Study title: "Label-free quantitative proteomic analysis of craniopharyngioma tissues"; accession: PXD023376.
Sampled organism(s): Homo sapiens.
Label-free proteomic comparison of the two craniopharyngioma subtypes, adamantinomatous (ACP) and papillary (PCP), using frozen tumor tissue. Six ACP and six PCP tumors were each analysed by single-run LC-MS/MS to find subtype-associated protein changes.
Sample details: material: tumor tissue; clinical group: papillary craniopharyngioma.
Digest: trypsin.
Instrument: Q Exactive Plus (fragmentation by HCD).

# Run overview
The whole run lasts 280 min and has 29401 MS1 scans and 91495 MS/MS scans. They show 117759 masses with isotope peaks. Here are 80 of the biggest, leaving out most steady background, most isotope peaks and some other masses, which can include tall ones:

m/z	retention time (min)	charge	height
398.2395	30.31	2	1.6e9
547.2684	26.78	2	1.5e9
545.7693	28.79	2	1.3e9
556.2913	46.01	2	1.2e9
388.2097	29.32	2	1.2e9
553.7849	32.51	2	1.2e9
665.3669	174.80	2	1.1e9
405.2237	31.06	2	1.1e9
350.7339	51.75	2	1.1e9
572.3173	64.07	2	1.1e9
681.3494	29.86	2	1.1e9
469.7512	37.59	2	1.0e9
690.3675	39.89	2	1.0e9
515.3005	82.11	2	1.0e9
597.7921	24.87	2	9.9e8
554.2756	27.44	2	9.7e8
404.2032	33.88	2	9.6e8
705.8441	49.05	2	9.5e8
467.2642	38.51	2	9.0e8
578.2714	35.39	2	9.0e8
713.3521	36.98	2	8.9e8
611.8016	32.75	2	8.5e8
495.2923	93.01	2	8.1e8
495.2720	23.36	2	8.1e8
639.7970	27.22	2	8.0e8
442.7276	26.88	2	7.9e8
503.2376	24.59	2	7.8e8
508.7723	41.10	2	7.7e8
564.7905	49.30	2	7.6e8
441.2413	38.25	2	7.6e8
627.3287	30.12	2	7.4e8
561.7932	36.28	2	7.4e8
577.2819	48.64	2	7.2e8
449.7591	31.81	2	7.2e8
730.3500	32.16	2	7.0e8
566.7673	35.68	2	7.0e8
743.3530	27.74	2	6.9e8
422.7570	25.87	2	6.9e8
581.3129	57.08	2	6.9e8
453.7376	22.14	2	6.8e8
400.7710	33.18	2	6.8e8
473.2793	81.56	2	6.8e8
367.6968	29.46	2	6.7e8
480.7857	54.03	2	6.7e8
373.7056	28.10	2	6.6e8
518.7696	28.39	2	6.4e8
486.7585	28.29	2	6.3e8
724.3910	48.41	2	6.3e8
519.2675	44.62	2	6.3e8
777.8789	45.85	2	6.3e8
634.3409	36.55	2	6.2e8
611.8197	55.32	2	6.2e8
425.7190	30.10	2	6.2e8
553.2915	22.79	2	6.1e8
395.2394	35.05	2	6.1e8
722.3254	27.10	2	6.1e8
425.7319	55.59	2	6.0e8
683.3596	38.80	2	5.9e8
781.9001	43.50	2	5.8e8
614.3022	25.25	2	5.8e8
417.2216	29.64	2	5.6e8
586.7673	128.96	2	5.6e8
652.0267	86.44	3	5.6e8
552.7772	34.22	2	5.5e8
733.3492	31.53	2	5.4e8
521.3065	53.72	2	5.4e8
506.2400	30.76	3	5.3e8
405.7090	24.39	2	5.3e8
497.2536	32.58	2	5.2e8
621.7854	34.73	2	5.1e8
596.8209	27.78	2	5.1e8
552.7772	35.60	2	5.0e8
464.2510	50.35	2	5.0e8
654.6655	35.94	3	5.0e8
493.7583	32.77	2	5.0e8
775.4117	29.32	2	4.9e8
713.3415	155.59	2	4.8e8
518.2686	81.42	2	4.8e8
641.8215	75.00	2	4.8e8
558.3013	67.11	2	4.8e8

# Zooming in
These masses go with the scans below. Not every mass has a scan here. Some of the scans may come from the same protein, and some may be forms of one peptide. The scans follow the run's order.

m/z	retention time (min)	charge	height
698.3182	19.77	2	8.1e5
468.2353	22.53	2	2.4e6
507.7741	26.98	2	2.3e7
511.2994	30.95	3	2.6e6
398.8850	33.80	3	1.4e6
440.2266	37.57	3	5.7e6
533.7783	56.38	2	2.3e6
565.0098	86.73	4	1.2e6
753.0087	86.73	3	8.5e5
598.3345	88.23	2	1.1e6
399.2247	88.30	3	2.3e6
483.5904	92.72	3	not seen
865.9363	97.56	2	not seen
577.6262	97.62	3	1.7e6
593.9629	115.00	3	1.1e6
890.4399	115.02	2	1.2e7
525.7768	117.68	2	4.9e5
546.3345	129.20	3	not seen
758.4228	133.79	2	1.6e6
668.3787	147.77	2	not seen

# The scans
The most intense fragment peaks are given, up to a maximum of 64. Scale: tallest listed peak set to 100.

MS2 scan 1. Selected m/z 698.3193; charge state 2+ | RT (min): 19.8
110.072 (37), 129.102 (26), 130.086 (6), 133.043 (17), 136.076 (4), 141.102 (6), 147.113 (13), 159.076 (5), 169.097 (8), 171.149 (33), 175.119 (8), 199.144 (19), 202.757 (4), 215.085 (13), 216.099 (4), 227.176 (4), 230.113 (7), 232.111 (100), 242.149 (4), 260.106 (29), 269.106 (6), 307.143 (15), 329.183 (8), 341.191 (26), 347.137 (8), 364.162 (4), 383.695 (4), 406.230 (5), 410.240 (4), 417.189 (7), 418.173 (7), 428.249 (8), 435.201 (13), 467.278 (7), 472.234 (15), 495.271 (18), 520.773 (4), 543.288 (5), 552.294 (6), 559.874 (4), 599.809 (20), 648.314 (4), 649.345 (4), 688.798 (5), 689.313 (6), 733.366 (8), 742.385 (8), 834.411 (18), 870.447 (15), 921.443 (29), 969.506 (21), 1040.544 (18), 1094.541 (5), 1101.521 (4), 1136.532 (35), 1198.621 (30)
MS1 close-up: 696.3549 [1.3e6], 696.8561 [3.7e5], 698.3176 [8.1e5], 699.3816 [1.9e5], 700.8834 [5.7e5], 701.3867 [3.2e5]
Fragment ions:
232.11,a2
1136.53,y10
260.11,b2
921.44,y8
129.10,y1-H2O
834.41,y7
133.04,a1
307.14,y2
435.20,y3
147.11,y1
733.37,y6
347.14,b3
417.19,y3-H2O
418.17,y3-NH3
689.31,parent-H2O²⁺
130.09,y1-NH3
159.08,TG internal
242.15,QI internal
216.10,SQ internal
Best hit: C(+57.02)VSQSTGQIQC(+57.02)K (99%)
From: Claudin-1 (CLDN1, O95832)

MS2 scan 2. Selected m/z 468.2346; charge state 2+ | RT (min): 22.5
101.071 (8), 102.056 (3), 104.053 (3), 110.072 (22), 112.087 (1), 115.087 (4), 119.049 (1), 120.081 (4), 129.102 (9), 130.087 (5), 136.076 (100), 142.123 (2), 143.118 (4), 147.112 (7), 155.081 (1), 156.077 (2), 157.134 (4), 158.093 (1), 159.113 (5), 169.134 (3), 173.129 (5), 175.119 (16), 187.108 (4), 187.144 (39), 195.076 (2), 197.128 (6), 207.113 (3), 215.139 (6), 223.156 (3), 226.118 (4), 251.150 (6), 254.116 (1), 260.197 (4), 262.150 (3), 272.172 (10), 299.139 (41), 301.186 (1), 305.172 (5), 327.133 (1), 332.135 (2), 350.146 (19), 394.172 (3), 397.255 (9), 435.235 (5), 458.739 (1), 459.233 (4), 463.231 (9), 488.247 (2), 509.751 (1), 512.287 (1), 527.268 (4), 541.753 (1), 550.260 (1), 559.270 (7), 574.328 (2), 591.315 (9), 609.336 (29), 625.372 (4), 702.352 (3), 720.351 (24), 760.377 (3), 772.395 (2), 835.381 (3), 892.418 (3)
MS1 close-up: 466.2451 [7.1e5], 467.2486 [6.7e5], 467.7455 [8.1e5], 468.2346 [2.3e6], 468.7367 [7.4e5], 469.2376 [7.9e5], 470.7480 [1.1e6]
Fragment ions:
136.08,imm. Y
299.14,a2
609.34,y5
110.07,imm. H
350.15,PDH internal
463.23,PDHI internal
129.10,y1-H2O
397.26,y3
147.11,y1
251.15,HI internal
305.17,y5²⁺
130.09,y1-NH3
459.23,parent-H2O²⁺
260.20,y2
223.16,HI-CO internal
772.40,y6
327.13,b2
512.29,y4
Best hit: YYPDHIK (99%)
From: Protein O-mannosyl-transferase TMTC3 (TMTC3, Q6ZXV5)

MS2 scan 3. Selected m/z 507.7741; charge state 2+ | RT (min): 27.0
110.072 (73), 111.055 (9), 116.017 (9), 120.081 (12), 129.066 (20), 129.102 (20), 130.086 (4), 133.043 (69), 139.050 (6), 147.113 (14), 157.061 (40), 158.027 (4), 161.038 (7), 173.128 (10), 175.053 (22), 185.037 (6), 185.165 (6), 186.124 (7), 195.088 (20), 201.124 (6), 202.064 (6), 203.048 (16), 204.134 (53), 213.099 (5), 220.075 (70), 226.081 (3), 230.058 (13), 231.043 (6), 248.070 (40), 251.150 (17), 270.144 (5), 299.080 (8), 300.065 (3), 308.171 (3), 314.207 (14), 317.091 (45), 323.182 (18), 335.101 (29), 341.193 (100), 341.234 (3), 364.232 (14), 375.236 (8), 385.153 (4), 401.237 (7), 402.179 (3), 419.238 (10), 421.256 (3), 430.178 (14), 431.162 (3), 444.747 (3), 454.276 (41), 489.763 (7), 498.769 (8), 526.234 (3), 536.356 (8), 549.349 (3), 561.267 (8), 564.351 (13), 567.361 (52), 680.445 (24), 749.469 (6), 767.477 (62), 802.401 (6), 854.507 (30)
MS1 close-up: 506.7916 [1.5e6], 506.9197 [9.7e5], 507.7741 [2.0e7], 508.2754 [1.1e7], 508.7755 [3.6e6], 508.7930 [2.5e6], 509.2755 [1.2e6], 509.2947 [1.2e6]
Fragment ions:
341.19,y3
110.07,imm. H
220.08,a2
133.04,a1
767.48,y7
204.13,y2
567.36,y5
317.09,b3-H2O
454.28,y4
248.07,b2
854.51,y8
335.10,b3
680.45,y6
195.09,HG internal
129.10,y1-H2O
323.18,y3-H2O
251.15,LH internal
364.23,LLH internal
314.21,SIL internal
430.18,b4-H2O
147.11,y1
230.06,b2-H2O
173.13,SI-CO internal
375.24,y7-H2O²⁺
498.77,parent-H2O²⁺
561.27,b5
186.12,y2-H2O
401.24,SSIL internal
749.47,y7-H2O
201.12,SI internal
130.09,y1-NH3
308.17,LHG internal
421.26,LLHG internal
Best hit: C(+57.02)SSILLHGK (99%)
From: Sodium/potassium-transporting ATPase subunit alpha-1 (ATP1A1, P05023)

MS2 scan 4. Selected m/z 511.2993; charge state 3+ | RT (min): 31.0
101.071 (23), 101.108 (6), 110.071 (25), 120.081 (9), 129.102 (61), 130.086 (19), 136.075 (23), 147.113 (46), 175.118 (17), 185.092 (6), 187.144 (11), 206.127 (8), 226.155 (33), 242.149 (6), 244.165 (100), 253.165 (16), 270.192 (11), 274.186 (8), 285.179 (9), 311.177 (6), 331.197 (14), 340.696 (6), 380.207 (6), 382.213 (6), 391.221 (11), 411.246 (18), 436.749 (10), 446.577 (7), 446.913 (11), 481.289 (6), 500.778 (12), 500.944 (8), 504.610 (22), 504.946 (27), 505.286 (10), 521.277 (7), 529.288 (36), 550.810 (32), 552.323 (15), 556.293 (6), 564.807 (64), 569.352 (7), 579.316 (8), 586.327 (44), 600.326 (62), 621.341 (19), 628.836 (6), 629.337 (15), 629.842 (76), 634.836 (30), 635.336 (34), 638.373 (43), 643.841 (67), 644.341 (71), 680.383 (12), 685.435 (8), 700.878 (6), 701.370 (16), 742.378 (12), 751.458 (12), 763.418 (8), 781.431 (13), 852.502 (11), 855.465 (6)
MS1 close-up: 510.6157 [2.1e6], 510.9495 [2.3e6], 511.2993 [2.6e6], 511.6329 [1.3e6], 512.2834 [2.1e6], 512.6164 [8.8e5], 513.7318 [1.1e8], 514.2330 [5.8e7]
Fragment ions:
638.37,y5
110.07,imm. H
101.07,imm. Q
621.34,y5-NH3
411.25,y3
175.12,y1
253.17,b2-NH3
552.32,b6
781.43,b8
751.46,y6
680.38,b7
852.50,y7
270.19,b2
391.22,b8²⁺
206.13,y3²⁺
274.19,y2
763.42,b8-H2O
340.70,b7²⁺
311.18,y5-NH3²⁺
481.29,b5
382.21,b8-H2O²⁺
Best hit: LRPGGAQTLQVHVR (99%)
From: Integrin beta-6 (ITGB6, P18564)

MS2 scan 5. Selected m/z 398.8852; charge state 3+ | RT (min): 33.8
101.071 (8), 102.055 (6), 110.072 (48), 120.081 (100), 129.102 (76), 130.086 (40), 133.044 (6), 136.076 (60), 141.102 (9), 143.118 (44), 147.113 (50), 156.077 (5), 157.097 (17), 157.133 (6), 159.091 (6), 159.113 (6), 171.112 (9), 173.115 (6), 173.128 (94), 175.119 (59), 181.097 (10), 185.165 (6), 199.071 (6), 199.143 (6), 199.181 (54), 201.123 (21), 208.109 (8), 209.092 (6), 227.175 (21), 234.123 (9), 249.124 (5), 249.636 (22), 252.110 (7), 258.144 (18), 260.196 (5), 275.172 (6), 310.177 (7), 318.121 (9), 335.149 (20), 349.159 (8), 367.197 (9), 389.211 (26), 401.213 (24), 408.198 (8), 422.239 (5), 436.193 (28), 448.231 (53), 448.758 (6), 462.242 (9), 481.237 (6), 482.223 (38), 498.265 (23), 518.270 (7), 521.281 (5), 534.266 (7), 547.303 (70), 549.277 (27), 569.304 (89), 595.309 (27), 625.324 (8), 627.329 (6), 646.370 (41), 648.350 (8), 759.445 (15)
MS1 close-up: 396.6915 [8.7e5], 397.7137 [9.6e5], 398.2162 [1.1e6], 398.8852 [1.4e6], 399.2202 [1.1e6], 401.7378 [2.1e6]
Fragment ions:
547.30,y4
175.12,y1
448.23,y3
110.07,imm. H
646.37,y5
436.19,b4
549.28,b5
335.15,y2
157.10,a2
759.45,y6
462.24,PNHI internal
318.12,y2-NH3
408.20,a4
349.16,PNH internal
648.35,b6
133.04,imm. C(cam)
448.76,y7²⁺
422.24,b8-NH3²⁺
521.28,a5
Best hit: SPNHIVVLC(+57.02)R (99%)
From: Peroxisomal carnitine O-octanoyltransferase (CROT, Q9UKG9)

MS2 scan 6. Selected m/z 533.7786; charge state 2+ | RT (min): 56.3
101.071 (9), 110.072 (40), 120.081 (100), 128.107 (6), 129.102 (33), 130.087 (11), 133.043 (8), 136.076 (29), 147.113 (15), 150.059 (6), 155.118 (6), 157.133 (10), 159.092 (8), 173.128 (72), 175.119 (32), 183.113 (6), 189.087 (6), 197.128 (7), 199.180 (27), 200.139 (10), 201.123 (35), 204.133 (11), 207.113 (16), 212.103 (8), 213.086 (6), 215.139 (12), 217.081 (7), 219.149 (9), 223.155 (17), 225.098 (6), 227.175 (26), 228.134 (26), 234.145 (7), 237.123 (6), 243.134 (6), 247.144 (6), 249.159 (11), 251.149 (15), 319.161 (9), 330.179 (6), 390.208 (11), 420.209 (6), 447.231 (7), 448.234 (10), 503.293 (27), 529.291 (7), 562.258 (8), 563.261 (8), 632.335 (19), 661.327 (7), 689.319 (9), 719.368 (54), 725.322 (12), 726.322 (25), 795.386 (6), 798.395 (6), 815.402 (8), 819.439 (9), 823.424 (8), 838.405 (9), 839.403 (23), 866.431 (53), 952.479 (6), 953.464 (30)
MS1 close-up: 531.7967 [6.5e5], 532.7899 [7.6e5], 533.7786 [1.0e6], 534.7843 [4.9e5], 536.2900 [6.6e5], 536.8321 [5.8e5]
Fragment ions:
120.08,imm. F
173.13,a2
719.37,y6
866.43,y7
201.12,b2
175.12,y1
953.46,y8
503.29,y4
228.13,IN internal
632.34,y5
215.14,EI-CO internal
390.21,y3
200.14,IN-CO internal
217.08,SE internal
243.13,EI internal
330.18,b3-H2O
183.11,b2-H2O
189.09,SE-CO internal
Best hit: LSFSEINTR (99%)
From: Polypeptide N-acetylgalactosaminyltransferase 5 (GALNT5, Q7Z7M9)

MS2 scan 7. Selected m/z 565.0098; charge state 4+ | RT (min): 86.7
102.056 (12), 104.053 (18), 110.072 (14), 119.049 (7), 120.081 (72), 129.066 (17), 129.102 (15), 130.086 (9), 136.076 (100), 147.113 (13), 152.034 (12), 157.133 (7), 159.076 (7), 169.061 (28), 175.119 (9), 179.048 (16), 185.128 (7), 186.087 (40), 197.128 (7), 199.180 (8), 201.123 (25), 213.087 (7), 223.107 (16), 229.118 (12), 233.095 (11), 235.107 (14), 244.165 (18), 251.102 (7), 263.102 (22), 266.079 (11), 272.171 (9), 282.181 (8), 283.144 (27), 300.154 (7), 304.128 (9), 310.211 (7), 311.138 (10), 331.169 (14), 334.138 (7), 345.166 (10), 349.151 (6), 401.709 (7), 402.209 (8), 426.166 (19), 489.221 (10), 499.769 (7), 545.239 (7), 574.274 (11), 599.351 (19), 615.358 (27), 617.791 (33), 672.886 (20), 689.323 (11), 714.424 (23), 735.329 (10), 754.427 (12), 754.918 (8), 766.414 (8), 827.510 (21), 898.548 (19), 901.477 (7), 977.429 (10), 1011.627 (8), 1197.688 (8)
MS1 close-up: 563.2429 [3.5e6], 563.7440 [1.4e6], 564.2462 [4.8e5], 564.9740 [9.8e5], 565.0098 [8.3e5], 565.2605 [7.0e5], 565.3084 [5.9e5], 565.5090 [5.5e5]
Fragment ions:
136.08,imm. Y
120.08,imm. F
617.79,y11²⁺
283.14,a2
426.17,b3
244.17,y2
129.10,y1-H2O
110.07,imm. H
147.11,y1
574.27,y10²⁺
977.43,y8
735.33,y6
489.22,y8²⁺
311.14,b2
130.09,y1-NH3
Best hit: YFDFLSSYSAVNQGHC(+57.02)HPK (90%)
From: Ornithine aminotransferase, mitochondrial (OAT, P04181)

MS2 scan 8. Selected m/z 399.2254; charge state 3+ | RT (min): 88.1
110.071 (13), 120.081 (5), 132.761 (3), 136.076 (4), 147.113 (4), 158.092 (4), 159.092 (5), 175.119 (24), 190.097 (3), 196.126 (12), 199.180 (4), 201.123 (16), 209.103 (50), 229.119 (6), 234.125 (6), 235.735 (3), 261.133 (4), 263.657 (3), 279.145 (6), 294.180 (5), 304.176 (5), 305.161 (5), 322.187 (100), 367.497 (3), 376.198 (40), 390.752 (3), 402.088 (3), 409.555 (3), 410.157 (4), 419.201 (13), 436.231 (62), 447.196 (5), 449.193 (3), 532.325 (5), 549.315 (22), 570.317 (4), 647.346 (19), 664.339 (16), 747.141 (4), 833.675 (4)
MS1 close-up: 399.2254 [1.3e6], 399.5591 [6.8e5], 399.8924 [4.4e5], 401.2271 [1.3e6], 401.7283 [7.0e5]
Fragment ions:
322.19,b3
436.23,y3
209.10,b2
175.12,y1
549.32,y4
647.35,b6
201.12,LD-CO internal
664.34,y5
110.07,imm. H
419.20,y3-NH3
229.12,LD internal
304.18,b3-H2O
120.08,imm. F
305.16,y2-NH3
532.33,b5
158.09,y1-NH3
Best hit: AHLPLDINFR (99%)
From: Laminin subunit alpha-4 (LAMA4, Q16363)

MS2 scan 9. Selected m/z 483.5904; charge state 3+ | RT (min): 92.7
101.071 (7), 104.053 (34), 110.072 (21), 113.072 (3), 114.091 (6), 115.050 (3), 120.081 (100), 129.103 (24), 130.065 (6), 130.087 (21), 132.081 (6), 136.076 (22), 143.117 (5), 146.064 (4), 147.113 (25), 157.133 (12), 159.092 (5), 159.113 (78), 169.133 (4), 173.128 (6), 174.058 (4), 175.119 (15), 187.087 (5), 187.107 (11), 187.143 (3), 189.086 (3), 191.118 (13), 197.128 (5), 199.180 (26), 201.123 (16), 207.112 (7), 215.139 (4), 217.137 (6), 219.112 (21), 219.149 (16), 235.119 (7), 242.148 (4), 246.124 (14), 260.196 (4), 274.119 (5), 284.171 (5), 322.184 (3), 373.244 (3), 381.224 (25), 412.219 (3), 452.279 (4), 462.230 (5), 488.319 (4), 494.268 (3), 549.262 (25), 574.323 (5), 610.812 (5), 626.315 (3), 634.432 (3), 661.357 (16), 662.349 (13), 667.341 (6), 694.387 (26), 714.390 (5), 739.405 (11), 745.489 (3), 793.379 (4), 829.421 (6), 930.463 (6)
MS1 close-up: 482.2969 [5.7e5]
Fragment ions: nothing assigned
Best hit: unidentified

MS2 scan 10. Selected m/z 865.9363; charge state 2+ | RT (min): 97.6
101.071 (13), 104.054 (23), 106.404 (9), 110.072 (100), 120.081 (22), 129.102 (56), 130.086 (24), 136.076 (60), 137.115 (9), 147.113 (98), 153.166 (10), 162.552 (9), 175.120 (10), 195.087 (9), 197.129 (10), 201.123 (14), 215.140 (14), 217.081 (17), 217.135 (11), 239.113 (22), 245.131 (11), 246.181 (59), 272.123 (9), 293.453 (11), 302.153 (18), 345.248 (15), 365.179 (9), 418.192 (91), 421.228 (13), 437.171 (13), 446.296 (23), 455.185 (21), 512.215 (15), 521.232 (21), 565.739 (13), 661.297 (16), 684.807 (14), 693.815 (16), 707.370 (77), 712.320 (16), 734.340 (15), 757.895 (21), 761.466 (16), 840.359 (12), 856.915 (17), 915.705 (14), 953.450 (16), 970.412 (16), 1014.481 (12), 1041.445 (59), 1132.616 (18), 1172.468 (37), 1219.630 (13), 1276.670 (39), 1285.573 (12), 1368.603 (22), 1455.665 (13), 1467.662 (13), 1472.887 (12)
Fragment ions:
110.07,imm. H
147.11,y1
707.37,y13²⁺
1041.45,b10
246.18,y2
129.10,y1-H2O
1276.67,y12
1172.47,b11
130.09,y1-NH3
446.30,y4
104.05,imm. M
239.11,TH internal
1368.60,b13-H2O
757.90,y14²⁺
455.19,b4
521.23,b10²⁺
1132.62,y10
856.92,parent-H2O²⁺
217.08,b2
970.41,b9
693.82,b13²⁺
712.32,b7
761.47,y7
345.25,y3
734.34,b14-H2O²⁺
512.22,b5
684.81,b13-H2O²⁺
215.14,LT internal
201.12,SL internal
437.17,b4-H2O
1467.66,b14-H2O
1285.57,b12
217.14,ML-CO internal
245.13,ML internal
197.13,LT-H2O internal
195.09,HG internal
Best hit: SETHGSLEEAMLTVVK (99%)
From: Annexin A8-like protein 1 (ANXA8L1, Q5VT79) (or a close relative)

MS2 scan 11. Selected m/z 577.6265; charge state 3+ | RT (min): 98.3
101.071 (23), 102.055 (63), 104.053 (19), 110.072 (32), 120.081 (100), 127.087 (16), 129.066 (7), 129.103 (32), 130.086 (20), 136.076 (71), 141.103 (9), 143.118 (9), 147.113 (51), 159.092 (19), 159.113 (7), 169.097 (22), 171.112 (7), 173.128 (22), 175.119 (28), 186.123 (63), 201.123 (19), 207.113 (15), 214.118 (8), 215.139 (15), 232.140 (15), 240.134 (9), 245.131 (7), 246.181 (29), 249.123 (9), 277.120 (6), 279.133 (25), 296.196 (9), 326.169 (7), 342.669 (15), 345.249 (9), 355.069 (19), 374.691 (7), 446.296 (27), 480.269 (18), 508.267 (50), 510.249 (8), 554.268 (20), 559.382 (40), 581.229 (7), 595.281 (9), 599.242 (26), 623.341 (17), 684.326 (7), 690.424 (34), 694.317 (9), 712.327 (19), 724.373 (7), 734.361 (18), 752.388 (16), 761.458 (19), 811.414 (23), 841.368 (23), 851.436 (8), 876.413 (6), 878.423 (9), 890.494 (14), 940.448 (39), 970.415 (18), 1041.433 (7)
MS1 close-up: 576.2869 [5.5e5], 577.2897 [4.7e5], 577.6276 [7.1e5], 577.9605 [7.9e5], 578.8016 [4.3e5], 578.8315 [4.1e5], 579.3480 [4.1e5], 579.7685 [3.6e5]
Same neutral mass as scan 10, in a different charge state. Recurring here: that scan's b7, b9, y1, y2, y3, y4 and y7.
Fragment ions:
102.06,imm. E
147.11,y1
559.38,y5
690.42,y6
110.07,imm. H
129.10,y1-H2O
246.18,y2
446.30,y4
599.24,b6
841.37,b8
173.13,y3²⁺
130.09,y1-NH3
712.33,b7
761.46,y7
104.05,imm. M
970.42,b9
215.14,y4-NH3²⁺
890.49,y8
694.32,b7-H2O
345.25,y3
581.23,b6-H2O
684.33,a7
Best hit: SETHGSLEEAMLTVVK (99%)
From: Annexin A8-like protein 1 (ANXA8L1, Q5VT79) (or a close relative)

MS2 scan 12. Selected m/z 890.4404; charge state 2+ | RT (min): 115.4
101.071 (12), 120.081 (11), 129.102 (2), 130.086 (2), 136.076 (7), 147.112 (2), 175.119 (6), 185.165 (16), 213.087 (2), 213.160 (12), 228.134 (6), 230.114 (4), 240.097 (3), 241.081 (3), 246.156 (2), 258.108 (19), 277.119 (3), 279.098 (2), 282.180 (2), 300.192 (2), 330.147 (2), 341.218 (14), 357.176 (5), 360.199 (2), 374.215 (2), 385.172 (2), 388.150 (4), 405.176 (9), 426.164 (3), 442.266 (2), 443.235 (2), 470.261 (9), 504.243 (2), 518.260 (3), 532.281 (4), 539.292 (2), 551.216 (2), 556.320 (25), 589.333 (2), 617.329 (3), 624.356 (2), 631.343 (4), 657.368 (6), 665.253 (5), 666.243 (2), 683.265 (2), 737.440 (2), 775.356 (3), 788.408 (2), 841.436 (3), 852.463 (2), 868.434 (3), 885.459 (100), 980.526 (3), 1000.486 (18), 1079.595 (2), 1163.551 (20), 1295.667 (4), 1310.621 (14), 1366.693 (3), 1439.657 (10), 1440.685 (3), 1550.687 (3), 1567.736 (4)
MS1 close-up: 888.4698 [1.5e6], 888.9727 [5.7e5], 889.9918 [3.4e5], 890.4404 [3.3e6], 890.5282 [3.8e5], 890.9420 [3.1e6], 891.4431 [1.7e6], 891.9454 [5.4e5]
Fragment ions:
885.46,y8
556.32,y5
1163.55,y10
258.11,QE internal
1000.49,y9
185.17,a2
341.22,b3
1310.62,y11
213.16,b2
101.07,imm. Q
120.08,imm. F
1439.66,y12
405.18,QEF internal
470.26,b4
136.08,imm. Y
228.13,VQ internal
657.37,y6
175.12,y1
357.18,VQE internal
230.11,QE-CO internal
617.33,b5
277.12,EF internal
240.10,QE-H2O internal
426.16,FYD internal
775.36,y13-H2O²⁺
868.43,y8-NH3
1550.69,y13-NH3
360.20,y3
788.41,y7
246.16,y2
443.24,y8²⁺
589.33,a5
539.29,y5-NH3
504.24,VQEF internal
213.09,DP internal
330.15,PMT internal
442.27,a4
279.10,YD internal
Best hit: IVQEFYDPMTPVNAR (99%)
From: Claudin-1 (CLDN1, O95832)

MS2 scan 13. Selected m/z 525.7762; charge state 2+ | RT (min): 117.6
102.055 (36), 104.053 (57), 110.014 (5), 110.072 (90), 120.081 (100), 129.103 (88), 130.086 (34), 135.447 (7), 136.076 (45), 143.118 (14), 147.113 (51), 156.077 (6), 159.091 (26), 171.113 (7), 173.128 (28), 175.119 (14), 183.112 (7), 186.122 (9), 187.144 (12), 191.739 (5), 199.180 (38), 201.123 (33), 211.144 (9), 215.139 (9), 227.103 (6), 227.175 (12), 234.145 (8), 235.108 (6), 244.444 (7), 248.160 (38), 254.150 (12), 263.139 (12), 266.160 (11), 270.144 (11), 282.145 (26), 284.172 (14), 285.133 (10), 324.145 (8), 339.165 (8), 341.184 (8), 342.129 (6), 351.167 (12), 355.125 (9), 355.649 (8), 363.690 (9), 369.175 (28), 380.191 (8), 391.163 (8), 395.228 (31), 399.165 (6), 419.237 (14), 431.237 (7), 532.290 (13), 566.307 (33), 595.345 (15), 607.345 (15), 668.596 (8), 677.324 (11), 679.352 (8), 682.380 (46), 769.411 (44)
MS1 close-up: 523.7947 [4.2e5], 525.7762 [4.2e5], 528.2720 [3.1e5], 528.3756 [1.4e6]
Fragment ions:
120.08,imm. F
129.10,y1-H2O
147.11,y1
682.38,y6
769.41,y7
248.16,y2
130.09,y1-NH3
395.23,y3
369.18,b4
282.15,b3
595.35,y5
351.17,b4-H2O
254.15,a3
341.18,a4
Best hit: (-17.03)-QGLSSSIFTK (99%)
From: Alpha-aminoadipic semialdehyde dehydrogenase (ALDH7A1, P49419)

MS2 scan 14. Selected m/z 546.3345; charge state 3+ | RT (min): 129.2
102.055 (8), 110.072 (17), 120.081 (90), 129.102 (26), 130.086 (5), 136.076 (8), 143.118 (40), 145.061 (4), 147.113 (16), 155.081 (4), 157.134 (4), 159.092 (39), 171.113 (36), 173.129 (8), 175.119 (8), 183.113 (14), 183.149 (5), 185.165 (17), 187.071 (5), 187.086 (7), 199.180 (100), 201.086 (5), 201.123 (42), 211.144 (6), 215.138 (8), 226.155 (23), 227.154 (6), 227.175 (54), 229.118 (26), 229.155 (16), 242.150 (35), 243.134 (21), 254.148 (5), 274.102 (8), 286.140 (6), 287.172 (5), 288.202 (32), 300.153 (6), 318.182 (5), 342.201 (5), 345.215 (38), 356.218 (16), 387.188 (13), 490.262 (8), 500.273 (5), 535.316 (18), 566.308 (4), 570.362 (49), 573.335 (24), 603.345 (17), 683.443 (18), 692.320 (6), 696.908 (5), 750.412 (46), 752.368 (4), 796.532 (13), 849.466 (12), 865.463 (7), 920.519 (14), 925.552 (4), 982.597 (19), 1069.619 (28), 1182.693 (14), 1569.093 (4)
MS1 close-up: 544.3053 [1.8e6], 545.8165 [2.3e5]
Fragment ions:
199.18,a2
227.18,b2
570.36,y5
345.22,y3
1069.62,y10
129.10,y1-H2O
982.60,y9
683.44,y6
535.32,y10²⁺
147.11,y1
356.22,b3
1182.69,y11
796.53,y7
387.19,LSGE internal
274.10,SGE internal
102.06,imm. E
300.15,GEI internal
130.09,y1-NH3
696.91,y13-H2O²⁺
342.20,LEV internal
Best hit: LLEVLSGEILPKPTK (99%)
From: Spectrin beta chain, non-erythrocytic 2 (SPTBN2, O15020)

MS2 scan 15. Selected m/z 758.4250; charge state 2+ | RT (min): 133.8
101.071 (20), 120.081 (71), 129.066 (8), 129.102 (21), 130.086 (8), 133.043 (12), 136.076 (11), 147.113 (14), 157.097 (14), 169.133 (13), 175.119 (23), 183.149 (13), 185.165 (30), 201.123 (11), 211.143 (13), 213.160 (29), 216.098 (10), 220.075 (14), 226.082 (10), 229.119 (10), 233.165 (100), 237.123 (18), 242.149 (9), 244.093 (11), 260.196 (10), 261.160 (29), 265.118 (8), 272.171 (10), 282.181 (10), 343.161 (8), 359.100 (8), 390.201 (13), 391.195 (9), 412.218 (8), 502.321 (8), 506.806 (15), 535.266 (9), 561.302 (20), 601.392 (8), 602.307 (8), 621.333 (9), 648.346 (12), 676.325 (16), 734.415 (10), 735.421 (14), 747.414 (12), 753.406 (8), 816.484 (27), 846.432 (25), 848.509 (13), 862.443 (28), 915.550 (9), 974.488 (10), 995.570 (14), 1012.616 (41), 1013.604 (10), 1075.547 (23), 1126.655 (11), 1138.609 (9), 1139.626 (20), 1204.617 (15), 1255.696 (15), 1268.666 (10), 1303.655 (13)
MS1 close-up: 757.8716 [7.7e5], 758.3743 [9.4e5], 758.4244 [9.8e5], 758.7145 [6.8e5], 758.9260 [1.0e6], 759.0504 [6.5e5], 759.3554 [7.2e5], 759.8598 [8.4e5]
Fragment ions:
233.17,a2
120.08,imm. F
1012.62,y9
261.16,b2
816.48,y7
129.10,y1-H2O
101.07,imm. Q
1255.70,y11
506.81,y9²⁺
147.11,y1
995.57,y9-NH3
390.20,b3
1126.66,y10
260.20,y2
915.55,y8
130.09,y1-NH3
502.32,y4
412.22,PVSQ internal
601.39,y5
Best hit: FIENPVSQVEILK (99%)
From: Integrin beta-6 (ITGB6, P18564)

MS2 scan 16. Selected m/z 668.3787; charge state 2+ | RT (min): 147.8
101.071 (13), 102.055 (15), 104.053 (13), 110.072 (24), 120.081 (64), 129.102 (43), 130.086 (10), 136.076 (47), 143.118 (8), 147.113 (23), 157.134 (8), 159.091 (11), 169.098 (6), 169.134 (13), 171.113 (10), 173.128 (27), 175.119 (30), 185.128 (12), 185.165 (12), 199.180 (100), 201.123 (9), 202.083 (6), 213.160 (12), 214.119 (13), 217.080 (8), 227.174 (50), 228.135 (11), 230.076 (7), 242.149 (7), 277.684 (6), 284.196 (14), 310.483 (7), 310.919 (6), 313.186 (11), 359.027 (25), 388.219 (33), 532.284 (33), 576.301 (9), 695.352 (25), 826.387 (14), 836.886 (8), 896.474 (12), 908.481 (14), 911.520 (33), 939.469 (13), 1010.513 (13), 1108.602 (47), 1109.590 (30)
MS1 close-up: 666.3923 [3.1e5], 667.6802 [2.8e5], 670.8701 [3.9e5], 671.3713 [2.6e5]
Fragment ions:
199.18,a2
227.17,b2
136.08,imm. Y
532.28,y4
175.12,y1
1109.59,y9
695.35,y5
826.39,y6
284.20,IVA internal
104.05,imm. M
1010.51,y8
939.47,y7
Best hit: LIVALMYPPYR (99%)
From: Annexin A8-like protein 1 (ANXA8L1, Q5VT79) (or a close relative)

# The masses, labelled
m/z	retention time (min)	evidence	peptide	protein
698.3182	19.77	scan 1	C(+57.02)VSQSTGQIQC(+57.02)K	CLDN1
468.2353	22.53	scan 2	YYPDHIK	TMTC3
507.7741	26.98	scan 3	C(+57.02)SSILLHGK	ATP1A1
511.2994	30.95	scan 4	LRPGGAQTLQVHVR	ITGB6
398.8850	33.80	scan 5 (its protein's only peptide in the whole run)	SPNHIVVLC(+57.02)R	CROT (rests on one peptide)
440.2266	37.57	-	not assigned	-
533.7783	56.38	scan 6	LSFSEINTR	GALNT5
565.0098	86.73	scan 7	YFDFLSSYSAVNQGHC(+57.02)HPK	OAT
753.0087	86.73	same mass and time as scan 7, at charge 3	YFDFLSSYSAVNQGHC(+57.02)HPK	OAT
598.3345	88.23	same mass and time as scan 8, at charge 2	AHLPLDINFR	LAMA4
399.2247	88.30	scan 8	AHLPLDINFR	LAMA4
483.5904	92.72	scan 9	not assigned	-
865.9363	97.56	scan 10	SETHGSLEEAMLTVVK	ANXA8L1 (or a close relative)
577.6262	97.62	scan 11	SETHGSLEEAMLTVVK	ANXA8L1 (or a close relative)
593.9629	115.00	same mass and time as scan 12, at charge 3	IVQEFYDPMTPVNAR	CLDN1
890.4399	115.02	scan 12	IVQEFYDPMTPVNAR	CLDN1
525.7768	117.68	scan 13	(-17.03)-QGLSSSIFTK	ALDH7A1
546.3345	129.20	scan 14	LLEVLSGEILPKPTK	SPTBN2
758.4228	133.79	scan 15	FIENPVSQVEILK	ITGB6
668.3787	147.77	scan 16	LIVALMYPPYR	ANXA8L1 (or a close relative)

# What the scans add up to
- Scans 1 and 12: 2 peptides of Claudin-1 (CLDN1, O95832). These scans cover residues 54-65 and 144-158 of its 211 residues.
- Scans 4 and 15: 2 peptides of Integrin beta-6 (ITGB6, P18564). These scans cover residues 74-86 and 113-126 of its 788 residues.
- Scans 10, 11 and 16: 2 peptides of Annexin A8-like protein 1 (ANXA8L1, Q5VT79). These scans cover residues 86-96 and 234-249 of its 327 residues. Each could also come from a close relative.